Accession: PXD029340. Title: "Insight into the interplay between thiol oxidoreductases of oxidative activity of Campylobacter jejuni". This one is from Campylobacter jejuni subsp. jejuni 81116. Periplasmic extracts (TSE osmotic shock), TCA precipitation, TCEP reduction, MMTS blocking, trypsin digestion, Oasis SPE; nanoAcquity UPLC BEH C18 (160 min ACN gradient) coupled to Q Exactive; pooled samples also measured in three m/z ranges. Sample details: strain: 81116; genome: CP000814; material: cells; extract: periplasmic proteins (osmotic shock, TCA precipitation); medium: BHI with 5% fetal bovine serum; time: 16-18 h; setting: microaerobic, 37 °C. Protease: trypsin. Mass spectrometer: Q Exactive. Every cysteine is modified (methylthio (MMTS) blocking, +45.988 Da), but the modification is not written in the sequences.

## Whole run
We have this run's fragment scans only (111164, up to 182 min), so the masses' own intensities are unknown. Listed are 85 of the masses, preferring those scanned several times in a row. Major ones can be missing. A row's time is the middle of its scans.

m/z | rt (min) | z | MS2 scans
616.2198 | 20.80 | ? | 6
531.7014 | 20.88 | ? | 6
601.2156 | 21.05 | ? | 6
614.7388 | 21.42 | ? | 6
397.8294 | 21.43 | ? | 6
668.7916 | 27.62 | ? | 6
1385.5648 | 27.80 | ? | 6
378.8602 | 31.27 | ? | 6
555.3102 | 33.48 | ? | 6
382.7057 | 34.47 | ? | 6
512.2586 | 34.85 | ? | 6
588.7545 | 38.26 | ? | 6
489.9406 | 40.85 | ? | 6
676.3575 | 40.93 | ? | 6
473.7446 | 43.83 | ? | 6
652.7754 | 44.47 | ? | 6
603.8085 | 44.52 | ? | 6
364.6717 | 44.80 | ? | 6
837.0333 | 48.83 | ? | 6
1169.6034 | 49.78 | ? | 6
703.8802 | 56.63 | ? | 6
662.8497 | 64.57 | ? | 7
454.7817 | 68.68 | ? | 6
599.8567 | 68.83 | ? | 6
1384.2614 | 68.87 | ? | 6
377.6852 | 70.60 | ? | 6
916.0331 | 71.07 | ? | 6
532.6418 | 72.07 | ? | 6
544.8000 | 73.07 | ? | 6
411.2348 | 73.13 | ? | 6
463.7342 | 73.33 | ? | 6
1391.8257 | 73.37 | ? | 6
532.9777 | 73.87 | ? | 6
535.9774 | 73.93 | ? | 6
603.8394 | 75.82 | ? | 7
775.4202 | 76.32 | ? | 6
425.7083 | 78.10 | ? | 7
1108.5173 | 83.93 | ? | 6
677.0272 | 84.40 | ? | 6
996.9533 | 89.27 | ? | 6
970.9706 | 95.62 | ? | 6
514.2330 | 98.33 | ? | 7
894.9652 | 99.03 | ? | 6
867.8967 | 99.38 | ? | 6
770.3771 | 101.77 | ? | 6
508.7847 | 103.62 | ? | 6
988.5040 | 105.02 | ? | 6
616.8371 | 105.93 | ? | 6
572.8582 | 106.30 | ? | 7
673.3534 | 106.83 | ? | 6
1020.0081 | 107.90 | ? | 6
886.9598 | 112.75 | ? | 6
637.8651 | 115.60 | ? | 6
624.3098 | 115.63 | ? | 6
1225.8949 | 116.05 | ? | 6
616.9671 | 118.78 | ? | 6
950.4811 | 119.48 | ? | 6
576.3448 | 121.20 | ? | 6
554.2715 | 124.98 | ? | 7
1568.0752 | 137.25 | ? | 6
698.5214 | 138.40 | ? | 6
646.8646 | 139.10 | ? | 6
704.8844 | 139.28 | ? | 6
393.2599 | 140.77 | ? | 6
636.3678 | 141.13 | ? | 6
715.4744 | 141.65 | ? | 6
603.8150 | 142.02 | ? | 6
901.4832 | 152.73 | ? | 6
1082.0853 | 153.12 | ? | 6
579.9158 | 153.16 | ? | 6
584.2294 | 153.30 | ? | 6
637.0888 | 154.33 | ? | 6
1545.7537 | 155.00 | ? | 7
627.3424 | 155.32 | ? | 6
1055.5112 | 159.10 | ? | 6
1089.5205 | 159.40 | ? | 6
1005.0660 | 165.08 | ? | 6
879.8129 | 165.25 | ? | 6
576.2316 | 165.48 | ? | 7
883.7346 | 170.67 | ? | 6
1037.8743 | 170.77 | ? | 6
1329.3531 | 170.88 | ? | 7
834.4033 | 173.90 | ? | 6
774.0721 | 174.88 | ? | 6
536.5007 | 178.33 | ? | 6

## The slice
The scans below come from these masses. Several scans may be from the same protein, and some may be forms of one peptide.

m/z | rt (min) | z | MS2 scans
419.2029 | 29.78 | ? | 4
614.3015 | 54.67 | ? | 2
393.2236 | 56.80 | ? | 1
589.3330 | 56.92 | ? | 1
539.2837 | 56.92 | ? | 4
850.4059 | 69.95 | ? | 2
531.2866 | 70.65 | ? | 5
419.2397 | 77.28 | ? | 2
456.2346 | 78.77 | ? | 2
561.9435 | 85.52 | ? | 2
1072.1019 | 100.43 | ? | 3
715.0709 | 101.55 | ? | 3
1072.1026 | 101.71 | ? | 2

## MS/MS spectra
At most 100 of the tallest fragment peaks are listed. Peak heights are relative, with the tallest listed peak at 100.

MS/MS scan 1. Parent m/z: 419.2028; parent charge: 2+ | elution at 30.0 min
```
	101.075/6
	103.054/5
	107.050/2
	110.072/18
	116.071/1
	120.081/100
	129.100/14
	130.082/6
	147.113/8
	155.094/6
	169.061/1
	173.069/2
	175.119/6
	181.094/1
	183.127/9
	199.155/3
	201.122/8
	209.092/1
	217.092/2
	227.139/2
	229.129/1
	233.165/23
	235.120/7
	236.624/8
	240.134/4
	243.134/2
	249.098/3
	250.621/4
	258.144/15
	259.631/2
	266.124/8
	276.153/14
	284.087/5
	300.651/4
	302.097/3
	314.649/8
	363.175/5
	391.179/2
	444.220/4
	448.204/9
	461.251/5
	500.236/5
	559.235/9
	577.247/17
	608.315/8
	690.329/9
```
Fragment assignments: 147.113 [y1 +K]; 276.153 [y2 +E]; 391.179 [y3 +D]; 448.204 [y4 +G]; 577.247 [y5 +E]; 690.329 [y6 +L]; 129.100 [y1-H2O]; 258.144 [y2-H2O]; 559.235 [y5-H2O]; 233.165 [a2]; 243.134 [int(LE)]; 284.087 [int(EGD-H2O)]; 302.097 [int(EGD)]; 120.081 [immonium F]
ID: FLEGDEK (confidence 99%)
Protein: Cytochrome-c peroxidase (F0J77_06135, A0A5Y9EXZ0)

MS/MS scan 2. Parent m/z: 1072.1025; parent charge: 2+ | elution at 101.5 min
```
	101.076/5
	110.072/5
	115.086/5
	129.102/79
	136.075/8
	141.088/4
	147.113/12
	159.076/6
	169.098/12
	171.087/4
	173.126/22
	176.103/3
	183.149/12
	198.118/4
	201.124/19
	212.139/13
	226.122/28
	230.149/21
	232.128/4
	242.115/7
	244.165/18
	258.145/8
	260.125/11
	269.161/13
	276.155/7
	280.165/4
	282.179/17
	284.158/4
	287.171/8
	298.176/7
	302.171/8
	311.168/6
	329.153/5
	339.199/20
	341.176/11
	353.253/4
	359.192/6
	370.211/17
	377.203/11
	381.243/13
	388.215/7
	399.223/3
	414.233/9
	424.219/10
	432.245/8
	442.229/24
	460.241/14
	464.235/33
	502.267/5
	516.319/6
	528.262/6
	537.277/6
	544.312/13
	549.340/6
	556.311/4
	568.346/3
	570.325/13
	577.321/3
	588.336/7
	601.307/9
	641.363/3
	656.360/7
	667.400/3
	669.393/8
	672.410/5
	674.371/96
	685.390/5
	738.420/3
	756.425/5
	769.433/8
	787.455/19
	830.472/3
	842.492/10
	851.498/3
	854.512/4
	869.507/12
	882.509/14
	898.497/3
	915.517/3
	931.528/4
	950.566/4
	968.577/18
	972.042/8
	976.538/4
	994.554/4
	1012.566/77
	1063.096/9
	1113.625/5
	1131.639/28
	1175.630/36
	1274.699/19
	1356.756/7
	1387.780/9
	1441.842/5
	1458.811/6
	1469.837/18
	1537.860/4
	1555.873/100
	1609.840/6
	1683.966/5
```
Fragment assignments: 147.113 [y1 +K]; 276.155 [y2 +E]; 377.203 [y3 +T]; 464.235 [y4 +S]; 577.321 [y5 +I]; 674.371 [y6 +P]; 787.455 [y7 +L]; 915.517 [y8 +Q]; 1012.566 [y9 +P]; 1175.630 [y10 +Y]; 1274.699 [y11 +V]; 1387.780 [y12 +I]; 1458.811 [y13 +A]; 1555.873 [y14 +P]; 1683.966 [y15 +K]; 842.492 [y15++]; 972.042 [y18++ +TGT]; 201.124 [b2 +SL]; 302.171 [b3 +T]; 359.192 [b4 +G]; 460.241 [b5 +T]; 588.336 [b6 +K]; 685.390 [b7 +P]; 756.425 [b8 +A]; 869.507 [b9 +I]; 968.577 [b10 +V]; 1131.639 [b11 +Y]; 1356.756 [b13 +PQ]; 1469.837 [b14 +L]; 129.102 [y1-H2O]; 258.145 [y2-H2O]; 656.360 [y6-H2O]; 994.554 [y9-H2O]; 1537.860 [y14-H2O]; 284.158 [b3-H2O]; 442.229 [b5-H2O]; 570.325 [b6-H2O]; 738.420 [b8-H2O]; 851.498 [b9-H2O]; 950.566 [b10-H2O]; 1113.625 [b11-H2O]; 173.126 [a2]; 432.245 [a5]; 1441.842 [a14]; 1063.096 [precursor-H2O++]; 159.076 [int(TG)]; 169.098 [int(PA)]; 212.139 [int(TK-H2O)]; 230.149 [int(TK)]; 242.115 [int(TGT-H2O)]; 260.125 [int(TGT)]; 269.161 [int(GTK-H2O)]; 280.165 [int(PIS-H2O)]; 282.179 [int(PAI)]; 287.171 [int(GTK)]; 298.176 [int(PIS)]; 399.223 [int(PIST)]; 502.267 [int(YPQL)]; 528.262 [int(PISTE)]; 544.312 [int(PAIVY)]; 549.340 [int(PQLPI)]; 641.363 [int(PAIVYP)]; 136.075 [immonium Y]
ID: SLTGTKPAIVYPQLPISTEK (confidence 99%)
Protein: Cytochrome-c peroxidase (F0J77_06135, A0A5Y9EXZ0)

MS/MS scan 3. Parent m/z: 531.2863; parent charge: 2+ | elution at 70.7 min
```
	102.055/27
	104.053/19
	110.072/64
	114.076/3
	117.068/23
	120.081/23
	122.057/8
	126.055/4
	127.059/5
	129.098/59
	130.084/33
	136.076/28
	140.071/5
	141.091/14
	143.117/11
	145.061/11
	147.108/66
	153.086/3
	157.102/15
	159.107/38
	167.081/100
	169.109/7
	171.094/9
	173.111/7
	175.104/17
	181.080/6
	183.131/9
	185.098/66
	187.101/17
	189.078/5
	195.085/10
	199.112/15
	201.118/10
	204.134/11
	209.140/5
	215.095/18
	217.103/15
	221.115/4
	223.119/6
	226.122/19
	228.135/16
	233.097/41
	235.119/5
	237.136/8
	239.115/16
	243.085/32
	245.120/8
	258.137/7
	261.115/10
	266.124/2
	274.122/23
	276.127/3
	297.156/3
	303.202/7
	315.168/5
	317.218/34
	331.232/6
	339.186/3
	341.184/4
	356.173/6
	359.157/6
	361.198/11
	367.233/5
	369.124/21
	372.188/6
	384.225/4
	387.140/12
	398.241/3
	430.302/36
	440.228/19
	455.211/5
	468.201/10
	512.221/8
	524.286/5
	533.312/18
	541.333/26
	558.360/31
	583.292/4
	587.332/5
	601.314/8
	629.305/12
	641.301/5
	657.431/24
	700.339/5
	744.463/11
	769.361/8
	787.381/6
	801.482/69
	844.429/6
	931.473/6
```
Fragment assignments: 317.218 [y3 +GIK]; 430.302 [y4 +L]; 558.360 [y5 +Q]; 657.431 [y6 +V]; 744.463 [y7 +S]; 801.482 [y8 +G]; 130.084 [y1-NH3]; 541.333 [y5-NH3]; 102.055 [a1]; 233.097 [a2]; 297.156 [int(SVQ-H2O)]; 315.168 [int(SVQ)]; 372.188 [int(GSVQ)]; 398.241 [int(VQLG)]; 104.053 [immonium M]
ID: EMGSVQLGIK (confidence 99%)
Protein: Cytochrome-c peroxidase (F0J77_06135, A0A5Y9EXZ0)

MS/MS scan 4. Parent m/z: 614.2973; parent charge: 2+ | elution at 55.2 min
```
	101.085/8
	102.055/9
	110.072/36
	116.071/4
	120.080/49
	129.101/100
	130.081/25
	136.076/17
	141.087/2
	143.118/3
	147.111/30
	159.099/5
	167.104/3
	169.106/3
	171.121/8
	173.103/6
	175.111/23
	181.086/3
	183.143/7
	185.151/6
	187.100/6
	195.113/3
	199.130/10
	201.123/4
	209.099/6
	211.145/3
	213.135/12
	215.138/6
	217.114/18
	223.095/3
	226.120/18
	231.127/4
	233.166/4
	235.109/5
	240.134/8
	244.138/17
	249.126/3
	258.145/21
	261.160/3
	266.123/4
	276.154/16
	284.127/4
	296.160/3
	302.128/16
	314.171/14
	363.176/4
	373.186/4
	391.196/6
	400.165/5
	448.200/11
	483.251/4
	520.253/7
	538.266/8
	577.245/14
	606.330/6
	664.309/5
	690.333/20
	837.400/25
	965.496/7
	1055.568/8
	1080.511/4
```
Compared with scan 1, this peptide measures about 390.19 Da heavier. Shared peaks include scan 1's y1, y2, y4, y5 and y6.
Fragment assignments: 147.111 [y1 +K]; 276.154 [y2 +E]; 448.200 [y4 +GD]; 577.245 [y5 +E]; 690.333 [y6 +L]; 965.496 [y8 +KF]; 483.251 [y8++]; 1080.511 [y9 +D]; 391.196 [b3 +FDK]; 538.266 [b4 +F]; 837.400 [b7 +LEG]; 129.101 [y1-H2O]; 258.145 [y2-H2O]; 373.186 [b3-H2O]; 520.253 [b4-H2O]; 235.109 [a2]; 102.055 [immonium E]; 120.080 [immonium F]
ID: FDKFLEGDEK (confidence 99%)
Protein: Cytochrome-c peroxidase (F0J77_06135, A0A5Y9EXZ0)

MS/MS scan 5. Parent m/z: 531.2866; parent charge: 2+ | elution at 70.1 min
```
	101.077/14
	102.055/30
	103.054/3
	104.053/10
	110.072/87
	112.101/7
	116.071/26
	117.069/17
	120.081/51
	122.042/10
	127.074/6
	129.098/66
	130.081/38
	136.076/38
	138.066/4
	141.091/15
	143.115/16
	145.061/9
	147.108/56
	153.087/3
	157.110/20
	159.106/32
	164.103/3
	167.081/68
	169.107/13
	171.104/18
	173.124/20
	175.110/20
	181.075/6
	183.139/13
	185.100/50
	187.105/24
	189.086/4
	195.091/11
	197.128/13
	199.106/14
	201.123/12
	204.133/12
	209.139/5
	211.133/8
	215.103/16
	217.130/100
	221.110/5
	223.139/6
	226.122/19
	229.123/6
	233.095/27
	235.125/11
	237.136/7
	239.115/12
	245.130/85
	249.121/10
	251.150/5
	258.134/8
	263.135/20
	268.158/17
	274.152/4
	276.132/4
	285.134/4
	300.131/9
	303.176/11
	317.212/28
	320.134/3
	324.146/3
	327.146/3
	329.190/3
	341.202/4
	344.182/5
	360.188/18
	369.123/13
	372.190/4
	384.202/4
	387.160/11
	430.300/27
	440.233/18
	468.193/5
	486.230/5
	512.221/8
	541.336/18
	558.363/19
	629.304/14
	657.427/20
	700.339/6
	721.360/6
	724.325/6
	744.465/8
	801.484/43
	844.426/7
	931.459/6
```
Same precursor as scan 3. The peaks in common include that scan's y3, y4, y5, y6, y7 and y8.
Fragment assignments: 317.212 [y3 +GIK]; 430.300 [y4 +L]; 558.363 [y5 +Q]; 657.427 [y6 +V]; 744.465 [y7 +S]; 801.484 [y8 +G]; 541.336 [y5-NH3]; 102.055 [a1]; 233.095 [a2]; 104.053 [immonium M]
ID: EMGSVQLGIK (confidence 90%)
Protein: Cytochrome-c peroxidase (F0J77_06135, A0A5Y9EXZ0)

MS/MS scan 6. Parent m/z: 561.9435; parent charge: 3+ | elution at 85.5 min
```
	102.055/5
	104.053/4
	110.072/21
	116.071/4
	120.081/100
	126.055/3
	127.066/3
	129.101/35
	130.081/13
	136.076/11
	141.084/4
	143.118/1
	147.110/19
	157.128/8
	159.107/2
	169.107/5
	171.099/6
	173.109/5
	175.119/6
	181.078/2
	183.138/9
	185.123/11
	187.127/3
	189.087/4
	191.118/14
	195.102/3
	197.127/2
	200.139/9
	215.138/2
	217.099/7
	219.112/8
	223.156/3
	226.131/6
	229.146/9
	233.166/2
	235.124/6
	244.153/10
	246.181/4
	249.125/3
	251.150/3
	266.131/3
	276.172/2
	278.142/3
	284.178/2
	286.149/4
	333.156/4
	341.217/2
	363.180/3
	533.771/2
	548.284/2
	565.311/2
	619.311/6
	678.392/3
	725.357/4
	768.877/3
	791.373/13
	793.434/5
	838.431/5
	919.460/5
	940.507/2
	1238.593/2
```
Fragment assignments: 147.110 [y1 +K]; 246.181 [y2 +V]; 548.284 [y5 +NGM]; 619.311 [y6 +A]; 791.373 [y8 +GD]; 919.460 [y9 +K]; 533.771 [y10++ +F]; 1238.593 [y12 +GD]; 768.877 [y15++ +ANL]; 219.112 [b2 +FA]; 333.156 [b3 +N]; 129.101 [y1-H2O]; 266.131 [y5-NH3++]; 191.118 [a2]; 276.172 [int(FK)]; 104.053 [immonium M]; 120.081 [immonium F]
ID: FANLGDFKGDANGMVK (confidence 99%)
Protein: Cytochrome-c peroxidase (F0J77_06135, A0A5Y9EXZ0)

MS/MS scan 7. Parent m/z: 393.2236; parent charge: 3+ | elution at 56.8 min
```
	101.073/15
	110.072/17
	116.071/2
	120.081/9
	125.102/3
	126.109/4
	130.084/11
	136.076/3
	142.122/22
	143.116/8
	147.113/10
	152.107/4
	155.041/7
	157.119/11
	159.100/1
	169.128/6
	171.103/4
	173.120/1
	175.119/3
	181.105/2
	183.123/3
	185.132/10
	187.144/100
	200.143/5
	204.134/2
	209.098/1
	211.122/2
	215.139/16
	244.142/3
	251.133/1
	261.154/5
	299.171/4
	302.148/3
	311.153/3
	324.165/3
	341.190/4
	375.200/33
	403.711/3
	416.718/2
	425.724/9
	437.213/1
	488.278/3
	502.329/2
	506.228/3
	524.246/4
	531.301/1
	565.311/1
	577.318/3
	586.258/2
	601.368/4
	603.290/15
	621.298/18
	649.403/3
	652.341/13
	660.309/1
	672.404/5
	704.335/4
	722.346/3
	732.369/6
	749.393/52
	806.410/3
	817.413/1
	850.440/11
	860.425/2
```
Fragment assignments: 147.113 [y1 +K]; 565.311 [y4 +RFD]; 652.341 [y5 +S]; 749.393 [y6 +P]; 375.200 [y6++]; 850.440 [y7 +T]; 425.724 [y7++]; 215.139 [b2 +TL]; 732.369 [y6-NH3]; 416.718 [y7-H2O++]; 187.144 [a2]; 244.142 [int(SR)]; 341.190 [int(PSR)]; 603.290 [int(PSRFD)]; 120.081 [immonium F]
ID: TLITPSRFDK (confidence 99%)
Protein: Cytochrome-c peroxidase (F0J77_06135, A0A5Y9EXZ0)

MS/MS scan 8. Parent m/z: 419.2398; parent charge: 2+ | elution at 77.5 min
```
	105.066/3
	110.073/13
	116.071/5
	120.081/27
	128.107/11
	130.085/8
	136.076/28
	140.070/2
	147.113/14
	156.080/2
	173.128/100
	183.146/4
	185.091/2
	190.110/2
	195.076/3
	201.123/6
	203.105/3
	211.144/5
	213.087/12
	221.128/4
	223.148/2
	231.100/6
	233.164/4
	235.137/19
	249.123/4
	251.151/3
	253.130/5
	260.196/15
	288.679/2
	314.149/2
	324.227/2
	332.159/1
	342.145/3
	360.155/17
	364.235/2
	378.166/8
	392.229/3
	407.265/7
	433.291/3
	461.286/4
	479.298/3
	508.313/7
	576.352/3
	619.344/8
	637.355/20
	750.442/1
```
Fragment assignments: 147.113 [y1 +K]; 260.196 [y2 +L]; 407.265 [y3 +F]; 508.313 [y4 +T]; 637.355 [y5 +E]; 750.442 [y6 +I]; 201.123 [b2 +SI]; 130.085 [y1-NH3]; 619.344 [y5-H2O]; 173.128 [a2]; 221.128 [int(TF-CO)]; 249.123 [int(TF)]; 360.155 [int(ETF-H2O)]; 378.166 [int(ETF)]; 120.081 [immonium F]
ID: SIETFLK (confidence 99%)
Protein: Cytochrome-c peroxidase (F0J77_06135, A0A5Y9EXZ0)

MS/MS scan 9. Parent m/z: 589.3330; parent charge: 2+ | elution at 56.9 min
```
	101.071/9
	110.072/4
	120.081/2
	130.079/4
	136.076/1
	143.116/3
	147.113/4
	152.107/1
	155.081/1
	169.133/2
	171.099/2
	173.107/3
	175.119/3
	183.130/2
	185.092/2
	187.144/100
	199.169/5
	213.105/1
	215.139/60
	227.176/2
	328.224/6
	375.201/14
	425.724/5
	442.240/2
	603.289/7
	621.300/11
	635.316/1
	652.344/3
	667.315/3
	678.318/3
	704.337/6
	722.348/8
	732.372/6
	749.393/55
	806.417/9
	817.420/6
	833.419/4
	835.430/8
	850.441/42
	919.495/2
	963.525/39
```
The same neutral mass as scan 7, at another charge and at about the same time. Shared peaks include scan 7's b2, y1, y5, y6, y6++, y7 and y7++.
Fragment assignments: 147.113 [y1 +K]; 652.344 [y5]; 749.393 [y6 +P]; 375.201 [y6++]; 850.441 [y7 +T]; 425.724 [y7++]; 963.525 [y8 +I]; 215.139 [b2 +TL]; 328.224 [b3 +I]; 635.316 [y5-NH3]; 732.372 [y6-NH3]; 833.419 [y7-NH3]; 187.144 [a2]; 185.092 [int(PS)]; 227.176 [int(LI)]; 442.240 [int(TPSR)]; 603.289 [int(PSRFD)]; 120.081 [immonium F]
ID: TLITPSRFDK (confidence 95%)
Protein: Cytochrome-c peroxidase (F0J77_06135, A0A5Y9EXZ0)

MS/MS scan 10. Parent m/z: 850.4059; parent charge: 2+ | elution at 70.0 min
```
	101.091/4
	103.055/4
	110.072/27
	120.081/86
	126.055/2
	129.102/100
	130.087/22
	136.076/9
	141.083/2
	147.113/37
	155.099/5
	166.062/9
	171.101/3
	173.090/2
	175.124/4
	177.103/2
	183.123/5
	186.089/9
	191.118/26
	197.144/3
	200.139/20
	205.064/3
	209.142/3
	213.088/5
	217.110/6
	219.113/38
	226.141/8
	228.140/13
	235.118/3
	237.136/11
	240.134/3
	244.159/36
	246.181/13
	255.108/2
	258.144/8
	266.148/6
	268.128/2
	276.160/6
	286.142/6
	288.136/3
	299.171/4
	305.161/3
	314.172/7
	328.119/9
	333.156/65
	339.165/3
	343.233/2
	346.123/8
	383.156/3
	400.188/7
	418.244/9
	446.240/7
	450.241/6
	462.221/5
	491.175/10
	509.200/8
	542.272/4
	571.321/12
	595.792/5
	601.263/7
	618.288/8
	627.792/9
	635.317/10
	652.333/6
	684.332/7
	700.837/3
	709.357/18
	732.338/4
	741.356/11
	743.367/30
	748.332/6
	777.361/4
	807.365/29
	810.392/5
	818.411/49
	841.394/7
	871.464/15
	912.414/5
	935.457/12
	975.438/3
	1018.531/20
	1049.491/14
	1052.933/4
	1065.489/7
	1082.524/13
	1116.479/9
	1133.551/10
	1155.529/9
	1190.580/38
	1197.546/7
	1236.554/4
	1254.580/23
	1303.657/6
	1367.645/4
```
Relative to scan 6, the neutral mass is about 15.99 Da heavier. Shared peaks include that scan's b2, b3, y1 and y2. Shifted by that mass: that scan's y8 to 807.365, y9 to 935.457, y12 to 1254.580.
Fragment assignments: 147.113 [y1 +K]; 246.181 [y2 +V]; 450.241 [y4 +GM[+15.9949]]; 635.317 [y6 +AN]; 807.365 [y8 +GD]; 935.457 [y9 +K]; 1082.524 [y10 +F]; 1197.546 [y11 +D]; 1254.580 [y12 +G]; 627.792 [y12++]; 1367.645 [y13 +L]; 684.332 [y13++]; 741.356 [y14++ +N]; 219.113 [b2 +FA]; 333.156 [b3 +N]; 446.240 [b4 +L]; 618.288 [b6 +GD]; 1065.489 [b10]; 777.361 [b15++]; 129.102 [y1-H2O]; 130.087 [y1-NH3]; 571.321 [y6-CH4SO]; 732.338 [y7-H2O]; 743.367 [y8-CH4SO]; 871.464 [y9-CH4SO]; 1018.531 [y10-CH4SO]; 1133.551 [y11-CH4SO]; 1190.580 [y12-CH4SO]; 1236.554 [y12-H2O]; 595.792 [y12-CH4SO++]; 1303.657 [y13-CH4SO]; 652.333 [y13-CH4SO++]; 709.357 [y14-CH4SO++]; 601.263 [b6-NH3]; 748.332 [b7-NH3]; 191.118 [a2]; 305.161 [a3]; 418.244 [a4]; 818.411 [precursor-CH4SO++]; 841.394 [precursor-H2O++]; 186.089 [int(AN)]; 205.064 [int(GM[+15.9949])]; 299.171 [int(ANL)]; 120.081 [immonium F]
ID: FANLGDFKGDANGM[+15.9949]VK (confidence 99%)
Protein: Cytochrome-c peroxidase (F0J77_06135, A0A5Y9EXZ0)

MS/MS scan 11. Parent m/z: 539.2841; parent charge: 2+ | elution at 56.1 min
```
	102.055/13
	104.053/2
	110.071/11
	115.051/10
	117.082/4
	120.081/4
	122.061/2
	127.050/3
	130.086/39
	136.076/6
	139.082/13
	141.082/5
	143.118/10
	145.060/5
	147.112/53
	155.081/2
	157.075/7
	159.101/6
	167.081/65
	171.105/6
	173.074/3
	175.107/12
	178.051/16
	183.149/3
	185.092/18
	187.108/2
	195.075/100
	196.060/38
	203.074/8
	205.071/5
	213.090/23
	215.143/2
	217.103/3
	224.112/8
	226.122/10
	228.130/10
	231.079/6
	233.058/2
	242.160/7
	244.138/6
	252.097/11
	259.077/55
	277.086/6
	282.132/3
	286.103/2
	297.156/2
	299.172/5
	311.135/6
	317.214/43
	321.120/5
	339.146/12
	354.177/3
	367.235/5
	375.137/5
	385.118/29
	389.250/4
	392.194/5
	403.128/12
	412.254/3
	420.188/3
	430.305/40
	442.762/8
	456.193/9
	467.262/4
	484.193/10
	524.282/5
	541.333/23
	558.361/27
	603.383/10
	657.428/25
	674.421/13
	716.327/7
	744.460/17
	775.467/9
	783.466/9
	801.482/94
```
Relative to scan 5, the neutral mass is about 15.99 Da heavier. Recurring here: scan 5's y3, y4, y5, y6, y7 and y8.
Fragment assignments: 147.112 [y1 +K]; 317.214 [y3 +GI]; 430.305 [y4 +L]; 558.361 [y5 +Q]; 657.428 [y6 +V]; 744.460 [y7 +S]; 801.482 [y8 +G]; 277.086 [b2 +EM[+15.9949]]; 130.086 [y1-NH3]; 541.333 [y5-NH3]; 783.466 [y8-H2O]; 259.077 [b2-H2O]; 403.128 [b4-H2O]; 102.055 [a1]; 127.050 [int(GS-H2O)]; 145.060 [int(GS)]; 187.108 [int(SV)]; 299.172 [int(QLG)]; 412.254 [int(QLGI)]; 104.053 [immonium M]
ID: EM[+15.9949]GSVQLGIK (confidence 99%)
Protein: Cytochrome-c peroxidase (F0J77_06135, A0A5Y9EXZ0)

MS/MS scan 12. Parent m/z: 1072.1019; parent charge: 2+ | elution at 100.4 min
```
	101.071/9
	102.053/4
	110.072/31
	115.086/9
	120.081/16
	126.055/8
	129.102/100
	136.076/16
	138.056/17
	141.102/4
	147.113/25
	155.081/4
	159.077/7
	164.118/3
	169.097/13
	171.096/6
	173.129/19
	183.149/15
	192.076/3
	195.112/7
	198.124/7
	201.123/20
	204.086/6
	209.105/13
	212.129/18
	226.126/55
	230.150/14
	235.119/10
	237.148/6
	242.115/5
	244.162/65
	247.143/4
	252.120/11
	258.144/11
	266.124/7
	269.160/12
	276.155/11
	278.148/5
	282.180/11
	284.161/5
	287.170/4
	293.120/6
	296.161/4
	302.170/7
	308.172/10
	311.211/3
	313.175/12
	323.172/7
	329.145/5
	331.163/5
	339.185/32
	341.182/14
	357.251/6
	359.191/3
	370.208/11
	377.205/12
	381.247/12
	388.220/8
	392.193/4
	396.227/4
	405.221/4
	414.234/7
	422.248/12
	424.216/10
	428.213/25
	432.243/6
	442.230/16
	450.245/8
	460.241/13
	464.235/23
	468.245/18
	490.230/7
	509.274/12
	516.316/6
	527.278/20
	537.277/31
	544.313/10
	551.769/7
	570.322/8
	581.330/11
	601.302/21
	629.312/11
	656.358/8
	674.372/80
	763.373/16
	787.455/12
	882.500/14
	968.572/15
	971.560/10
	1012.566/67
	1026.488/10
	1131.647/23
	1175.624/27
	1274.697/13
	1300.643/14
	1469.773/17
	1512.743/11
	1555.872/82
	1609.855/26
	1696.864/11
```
Same precursor as scan 2. Recurring here: scan 2's y3, y4, y6, y7, y9, y10, y11 and y14.
Fragment assignments: 147.113 [y1 +K]; 276.155 [y2 +E]; 377.205 [y3 +T]; 464.235 [y4 +S]; 674.372 [y6 +PI]; 787.455 [y7 +L]; 1012.566 [y9 +PQ]; 1175.624 [y10 +Y]; 1274.697 [y11 +V]; 1555.872 [y14 +PAI]; 201.123 [b2 +SL]; 302.170 [b3 +T]; 359.191 [b4 +G]; 460.241 [b5 +T]; 968.572 [b10]; 1131.647 [b11 +Y]; 129.102 [y1-H2O]; 258.144 [y2-H2O]; 656.358 [y6-H2O]; 284.161 [b3-H2O]; 341.182 [b4-H2O]; 442.230 [b5-H2O]; 570.322 [b6-H2O]; 173.129 [a2]; 432.243 [a5]; 269.160 [int(GTK-H2O)]; 282.180 [int(PAI)]; 287.170 [int(GTK)]; 381.247 [int(PAIV)]; 388.220 [int(TGTK)]; 544.313 [int(PAIVY)]; 101.071 [immonium Q]; 136.076 [immonium Y]
ID: SLTGTKPAIVYPQLPISTEK (confidence 99%)
Protein: Cytochrome-c peroxidase (F0J77_06135, A0A5Y9EXZ0)

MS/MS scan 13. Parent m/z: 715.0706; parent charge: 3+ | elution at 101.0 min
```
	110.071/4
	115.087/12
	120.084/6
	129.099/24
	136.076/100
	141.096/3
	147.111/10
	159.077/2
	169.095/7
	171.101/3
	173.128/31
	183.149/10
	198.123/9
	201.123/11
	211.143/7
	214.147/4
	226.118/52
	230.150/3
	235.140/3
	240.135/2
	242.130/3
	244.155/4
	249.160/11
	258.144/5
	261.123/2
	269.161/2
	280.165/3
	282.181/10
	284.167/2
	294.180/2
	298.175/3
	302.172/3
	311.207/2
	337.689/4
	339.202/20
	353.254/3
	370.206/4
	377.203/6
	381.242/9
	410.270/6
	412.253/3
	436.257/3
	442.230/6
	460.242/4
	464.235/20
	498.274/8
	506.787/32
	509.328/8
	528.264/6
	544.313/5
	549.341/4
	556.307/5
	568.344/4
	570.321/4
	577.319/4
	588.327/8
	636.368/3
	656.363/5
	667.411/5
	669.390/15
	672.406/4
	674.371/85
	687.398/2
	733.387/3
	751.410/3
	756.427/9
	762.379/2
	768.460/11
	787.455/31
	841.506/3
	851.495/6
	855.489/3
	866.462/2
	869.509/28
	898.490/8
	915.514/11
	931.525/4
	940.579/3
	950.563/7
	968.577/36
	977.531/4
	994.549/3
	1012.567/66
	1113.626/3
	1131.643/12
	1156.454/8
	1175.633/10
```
The same neutral mass as scan 2, in a different charge state and at about the same time. Shared peaks include scan 2's y3, y4, y5, y6, y7, y8, y9 and y10.
Fragment assignments: 147.111 [y1 +K]; 377.203 [y3 +TE]; 464.235 [y4 +S]; 577.319 [y5 +I]; 674.371 [y6 +P]; 337.689 [y6++]; 787.455 [y7 +L]; 915.514 [y8 +Q]; 1012.567 [y9 +P]; 506.787 [y9++]; 1175.633 [y10 +Y]; 201.123 [b2 +SL]; 302.172 [b3 +T]; 460.242 [b5 +GT]; 756.427 [b8 +KPA]; 869.509 [b9 +I]; 968.577 [b10 +V]; 1131.643 [b11 +Y]; 258.144 [y2-H2O]; 656.363 [y6-H2O]; 898.490 [y8-NH3]; 994.549 [y9-H2O]; 498.274 [y9-NH3++]; 442.230 [b5-H2O]; 570.321 [b6-H2O]; 370.206 [b8-NH3++]; 851.495 [b9-H2O]; 950.563 [b10-H2O]; 1113.626 [b11-H2O]; 173.128 [a2]; 940.579 [a10]; 159.077 [int(TG)]; 183.149 [int(LP-CO)]; 198.123 [int(PQ-CO)]; 211.143 [int(LP)]; 226.118 [int(PQ)]; 230.150 [int(TK)]; 261.123 [int(YP)]; 280.165 [int(PIS-H2O)]; 282.181 [int(PAI)]; 298.175 [int(PIS)]; 339.202 [int(PQL)]; 436.257 [int(PQLP)]; 528.264 [int(PISTE)]; 544.313 [int(PAIVY)]; 549.341 [int(PQLPI)]; 636.368 [int(PQLPIS)]; 136.076 [immonium Y]
ID: SLTGTKPAIVYPQLPISTEK (confidence 99%)
Protein: Cytochrome-c peroxidase (F0J77_06135, A0A5Y9EXZ0)

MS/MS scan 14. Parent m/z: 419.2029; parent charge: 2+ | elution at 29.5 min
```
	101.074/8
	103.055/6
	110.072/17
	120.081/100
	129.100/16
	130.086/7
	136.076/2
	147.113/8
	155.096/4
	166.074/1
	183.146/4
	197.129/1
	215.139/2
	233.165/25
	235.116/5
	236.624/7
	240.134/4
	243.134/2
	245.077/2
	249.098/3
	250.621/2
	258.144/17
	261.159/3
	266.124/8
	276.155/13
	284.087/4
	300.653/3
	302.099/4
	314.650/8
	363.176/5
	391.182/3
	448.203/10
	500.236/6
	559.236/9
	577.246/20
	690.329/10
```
Same precursor as scan 1. Recurring here: scan 1's y1, y2, y3, y4, y5 and y6.
Fragment assignments: 147.113 [y1 +K]; 276.155 [y2 +E]; 391.182 [y3 +D]; 448.203 [y4 +G]; 577.246 [y5 +E]; 690.329 [y6 +L]; 261.159 [b2 +FL]; 130.086 [y1-NH3]; 258.144 [y2-H2O]; 559.236 [y5-H2O]; 233.165 [a2]; 215.139 [int(LE-CO)]; 243.134 [int(LE)]; 245.077 [int(DE)]; 284.087 [int(EGD-H2O)]; 302.099 [int(EGD)]; 120.081 [immonium F]
ID: FLEGDEK (confidence 99%)
Protein: Cytochrome-c peroxidase (F0J77_06135, A0A5Y9EXZ0)

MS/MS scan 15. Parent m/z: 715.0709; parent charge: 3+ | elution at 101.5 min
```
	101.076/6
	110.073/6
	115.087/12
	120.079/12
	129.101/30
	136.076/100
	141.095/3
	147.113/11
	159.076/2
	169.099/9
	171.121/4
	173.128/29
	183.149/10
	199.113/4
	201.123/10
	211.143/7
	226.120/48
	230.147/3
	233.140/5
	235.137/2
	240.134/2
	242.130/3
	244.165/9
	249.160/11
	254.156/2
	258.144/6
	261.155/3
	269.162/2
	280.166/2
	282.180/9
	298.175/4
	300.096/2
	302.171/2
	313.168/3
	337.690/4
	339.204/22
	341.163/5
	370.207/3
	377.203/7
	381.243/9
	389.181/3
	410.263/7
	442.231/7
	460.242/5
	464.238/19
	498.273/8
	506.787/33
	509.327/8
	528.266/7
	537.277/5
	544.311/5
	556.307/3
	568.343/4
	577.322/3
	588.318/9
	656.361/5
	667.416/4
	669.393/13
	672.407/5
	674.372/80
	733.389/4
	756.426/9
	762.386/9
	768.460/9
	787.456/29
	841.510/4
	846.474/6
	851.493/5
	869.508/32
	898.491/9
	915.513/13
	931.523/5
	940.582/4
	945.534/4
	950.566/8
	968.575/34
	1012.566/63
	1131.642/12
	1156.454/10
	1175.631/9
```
The same neutral mass as scan 2, in a different charge state and at about the same time. Recurring here: scan 2's y3, y4, y5, y6, y7, y8, y9 and y10.
Fragment assignments: 147.113 [y1 +K]; 377.203 [y3 +TE]; 464.238 [y4 +S]; 577.322 [y5 +I]; 674.372 [y6 +P]; 337.690 [y6++]; 787.456 [y7 +L]; 915.513 [y8 +Q]; 1012.566 [y9 +P]; 506.787 [y9++]; 1175.631 [y10 +Y]; 588.318 [y10++]; 201.123 [b2 +SL]; 302.171 [b3 +T]; 460.242 [b5 +GT]; 756.426 [b8 +KPA]; 869.508 [b9 +I]; 968.575 [b10 +V]; 1131.642 [b11 +Y]; 129.101 [y1-H2O]; 258.144 [y2-H2O]; 656.361 [y6-H2O]; 898.491 [y8-NH3]; 498.273 [y9-NH3++]; 442.231 [b5-H2O]; 370.207 [b8-NH3++]; 851.493 [b9-H2O]; 950.566 [b10-H2O]; 173.128 [a2]; 841.510 [a9]; 940.582 [a10]; 159.076 [int(TG)]; 169.099 [int(PA)]; 183.149 [int(LP-CO)]; 211.143 [int(LP)]; 226.120 [int(PQ)]; 280.166 [int(PIS-H2O)]; 282.180 [int(PAI)]; 298.175 [int(PIS)]; 339.204 [int(PQL)]; 389.181 [int(YPQ)]; 528.266 [int(PISTE)]; 544.311 [int(PAIVY)]; 136.076 [immonium Y]
ID: SLTGTKPAIVYPQLPISTEK (confidence 99%)
Protein: Cytochrome-c peroxidase (F0J77_06135, A0A5Y9EXZ0)

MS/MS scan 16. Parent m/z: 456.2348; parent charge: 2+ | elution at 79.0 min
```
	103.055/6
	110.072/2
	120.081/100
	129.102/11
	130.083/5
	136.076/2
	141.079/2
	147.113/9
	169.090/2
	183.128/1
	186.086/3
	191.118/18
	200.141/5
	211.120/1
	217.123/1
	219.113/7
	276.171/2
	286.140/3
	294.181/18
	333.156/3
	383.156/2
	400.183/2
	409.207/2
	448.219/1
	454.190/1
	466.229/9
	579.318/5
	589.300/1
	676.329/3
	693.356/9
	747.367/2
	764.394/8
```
Compared with scan 6, this peptide measures about 772.35 Da lighter. The peaks in common include that scan's b2, b3 and y1. Shifted by that mass: scan 6's y12 to 466.229 (y4 here).
Fragment assignments: 147.113 [y1 +K]; 294.181 [y2 +F]; 409.207 [y3 +D]; 466.229 [y4 +G]; 579.318 [y5 +L]; 693.356 [y6 +N]; 764.394 [y7 +A]; 219.113 [b2 +FA]; 333.156 [b3 +N]; 129.102 [y1-H2O]; 276.171 [y2-H2O]; 448.219 [y4-H2O]; 676.329 [y6-NH3]; 747.367 [y7-NH3]; 191.118 [a2]; 186.086 [int(AN)]; 286.140 [int(LGD)]; 400.183 [int(NLGD)]; 120.081 [immonium F]
ID: FANLGDFK (confidence 99%)
Protein: Cytochrome-c peroxidase (F0J77_06135, A0A5Y9EXZ0)

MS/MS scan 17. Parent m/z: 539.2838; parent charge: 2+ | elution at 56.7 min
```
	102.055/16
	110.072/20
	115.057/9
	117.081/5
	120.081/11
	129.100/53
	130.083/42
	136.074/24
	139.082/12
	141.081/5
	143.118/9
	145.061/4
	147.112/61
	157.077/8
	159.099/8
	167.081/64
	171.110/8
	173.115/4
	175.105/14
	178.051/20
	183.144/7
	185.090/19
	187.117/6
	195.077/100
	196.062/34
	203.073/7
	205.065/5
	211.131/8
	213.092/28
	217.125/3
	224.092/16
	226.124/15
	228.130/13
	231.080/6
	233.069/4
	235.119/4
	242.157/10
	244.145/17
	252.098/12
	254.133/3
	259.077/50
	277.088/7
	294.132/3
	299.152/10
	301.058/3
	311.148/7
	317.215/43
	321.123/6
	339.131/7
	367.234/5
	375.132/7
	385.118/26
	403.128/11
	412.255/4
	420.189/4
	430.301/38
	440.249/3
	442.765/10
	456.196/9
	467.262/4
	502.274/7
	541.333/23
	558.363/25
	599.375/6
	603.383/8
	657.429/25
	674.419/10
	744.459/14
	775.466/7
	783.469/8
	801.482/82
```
The same precursor as scan 11. Shared peaks include that scan's b2, y1, y3, y4, y5, y6, y7 and y8.
Fragment assignments: 147.112 [y1 +K]; 317.215 [y3 +GI]; 430.301 [y4 +L]; 558.363 [y5 +Q]; 657.429 [y6 +V]; 744.459 [y7 +S]; 801.482 [y8 +G]; 277.088 [b2 +EM[+15.9949]]; 541.333 [y5-NH3]; 783.469 [y8-H2O]; 259.077 [b2-H2O]; 403.128 [b4-H2O]; 102.055 [a1]; 412.255 [int(QLGI)]
ID: EM[+15.9949]GSVQLGIK (confidence 99%)
Protein: Cytochrome-c peroxidase (F0J77_06135, A0A5Y9EXZ0)

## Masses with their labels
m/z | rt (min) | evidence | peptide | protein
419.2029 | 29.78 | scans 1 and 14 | FLEGDEK | Cytochrome-c peroxidase (A0A5Y9EXZ0)
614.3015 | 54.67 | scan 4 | FDKFLEGDEK | Cytochrome-c peroxidase (A0A5Y9EXZ0)
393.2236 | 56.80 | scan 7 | TLITPSRFDK | Cytochrome-c peroxidase (A0A5Y9EXZ0)
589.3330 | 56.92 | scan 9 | TLITPSRFDK | Cytochrome-c peroxidase (A0A5Y9EXZ0)
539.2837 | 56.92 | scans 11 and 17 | EM[+15.9949]GSVQLGIK | Cytochrome-c peroxidase (A0A5Y9EXZ0)
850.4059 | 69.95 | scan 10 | FANLGDFKGDANGM[+15.9949]VK | Cytochrome-c peroxidase (A0A5Y9EXZ0)
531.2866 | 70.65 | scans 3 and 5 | EMGSVQLGIK | Cytochrome-c peroxidase (A0A5Y9EXZ0)
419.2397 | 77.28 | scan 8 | SIETFLK | Cytochrome-c peroxidase (A0A5Y9EXZ0)
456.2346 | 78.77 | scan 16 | FANLGDFK | Cytochrome-c peroxidase (A0A5Y9EXZ0)
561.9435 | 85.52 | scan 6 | FANLGDFKGDANGMVK | Cytochrome-c peroxidase (A0A5Y9EXZ0)
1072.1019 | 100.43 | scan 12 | SLTGTKPAIVYPQLPISTEK | Cytochrome-c peroxidase (A0A5Y9EXZ0)
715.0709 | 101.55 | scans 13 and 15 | SLTGTKPAIVYPQLPISTEK | Cytochrome-c peroxidase (A0A5Y9EXZ0)
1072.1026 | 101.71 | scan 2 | SLTGTKPAIVYPQLPISTEK | Cytochrome-c peroxidase (A0A5Y9EXZ0)

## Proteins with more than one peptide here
- Scans 1, 2, 3, 4, 5, 6, 7, 8, 9, 10, 11, 12, 13, 14, 15, 16 and 17: 8 peptides of Cytochrome-c peroxidase (F0J77_06135, A0A5Y9EXZ0). These scans cover residues 191-207, 249-264, 292-301 and 309-335 of its 341 residues.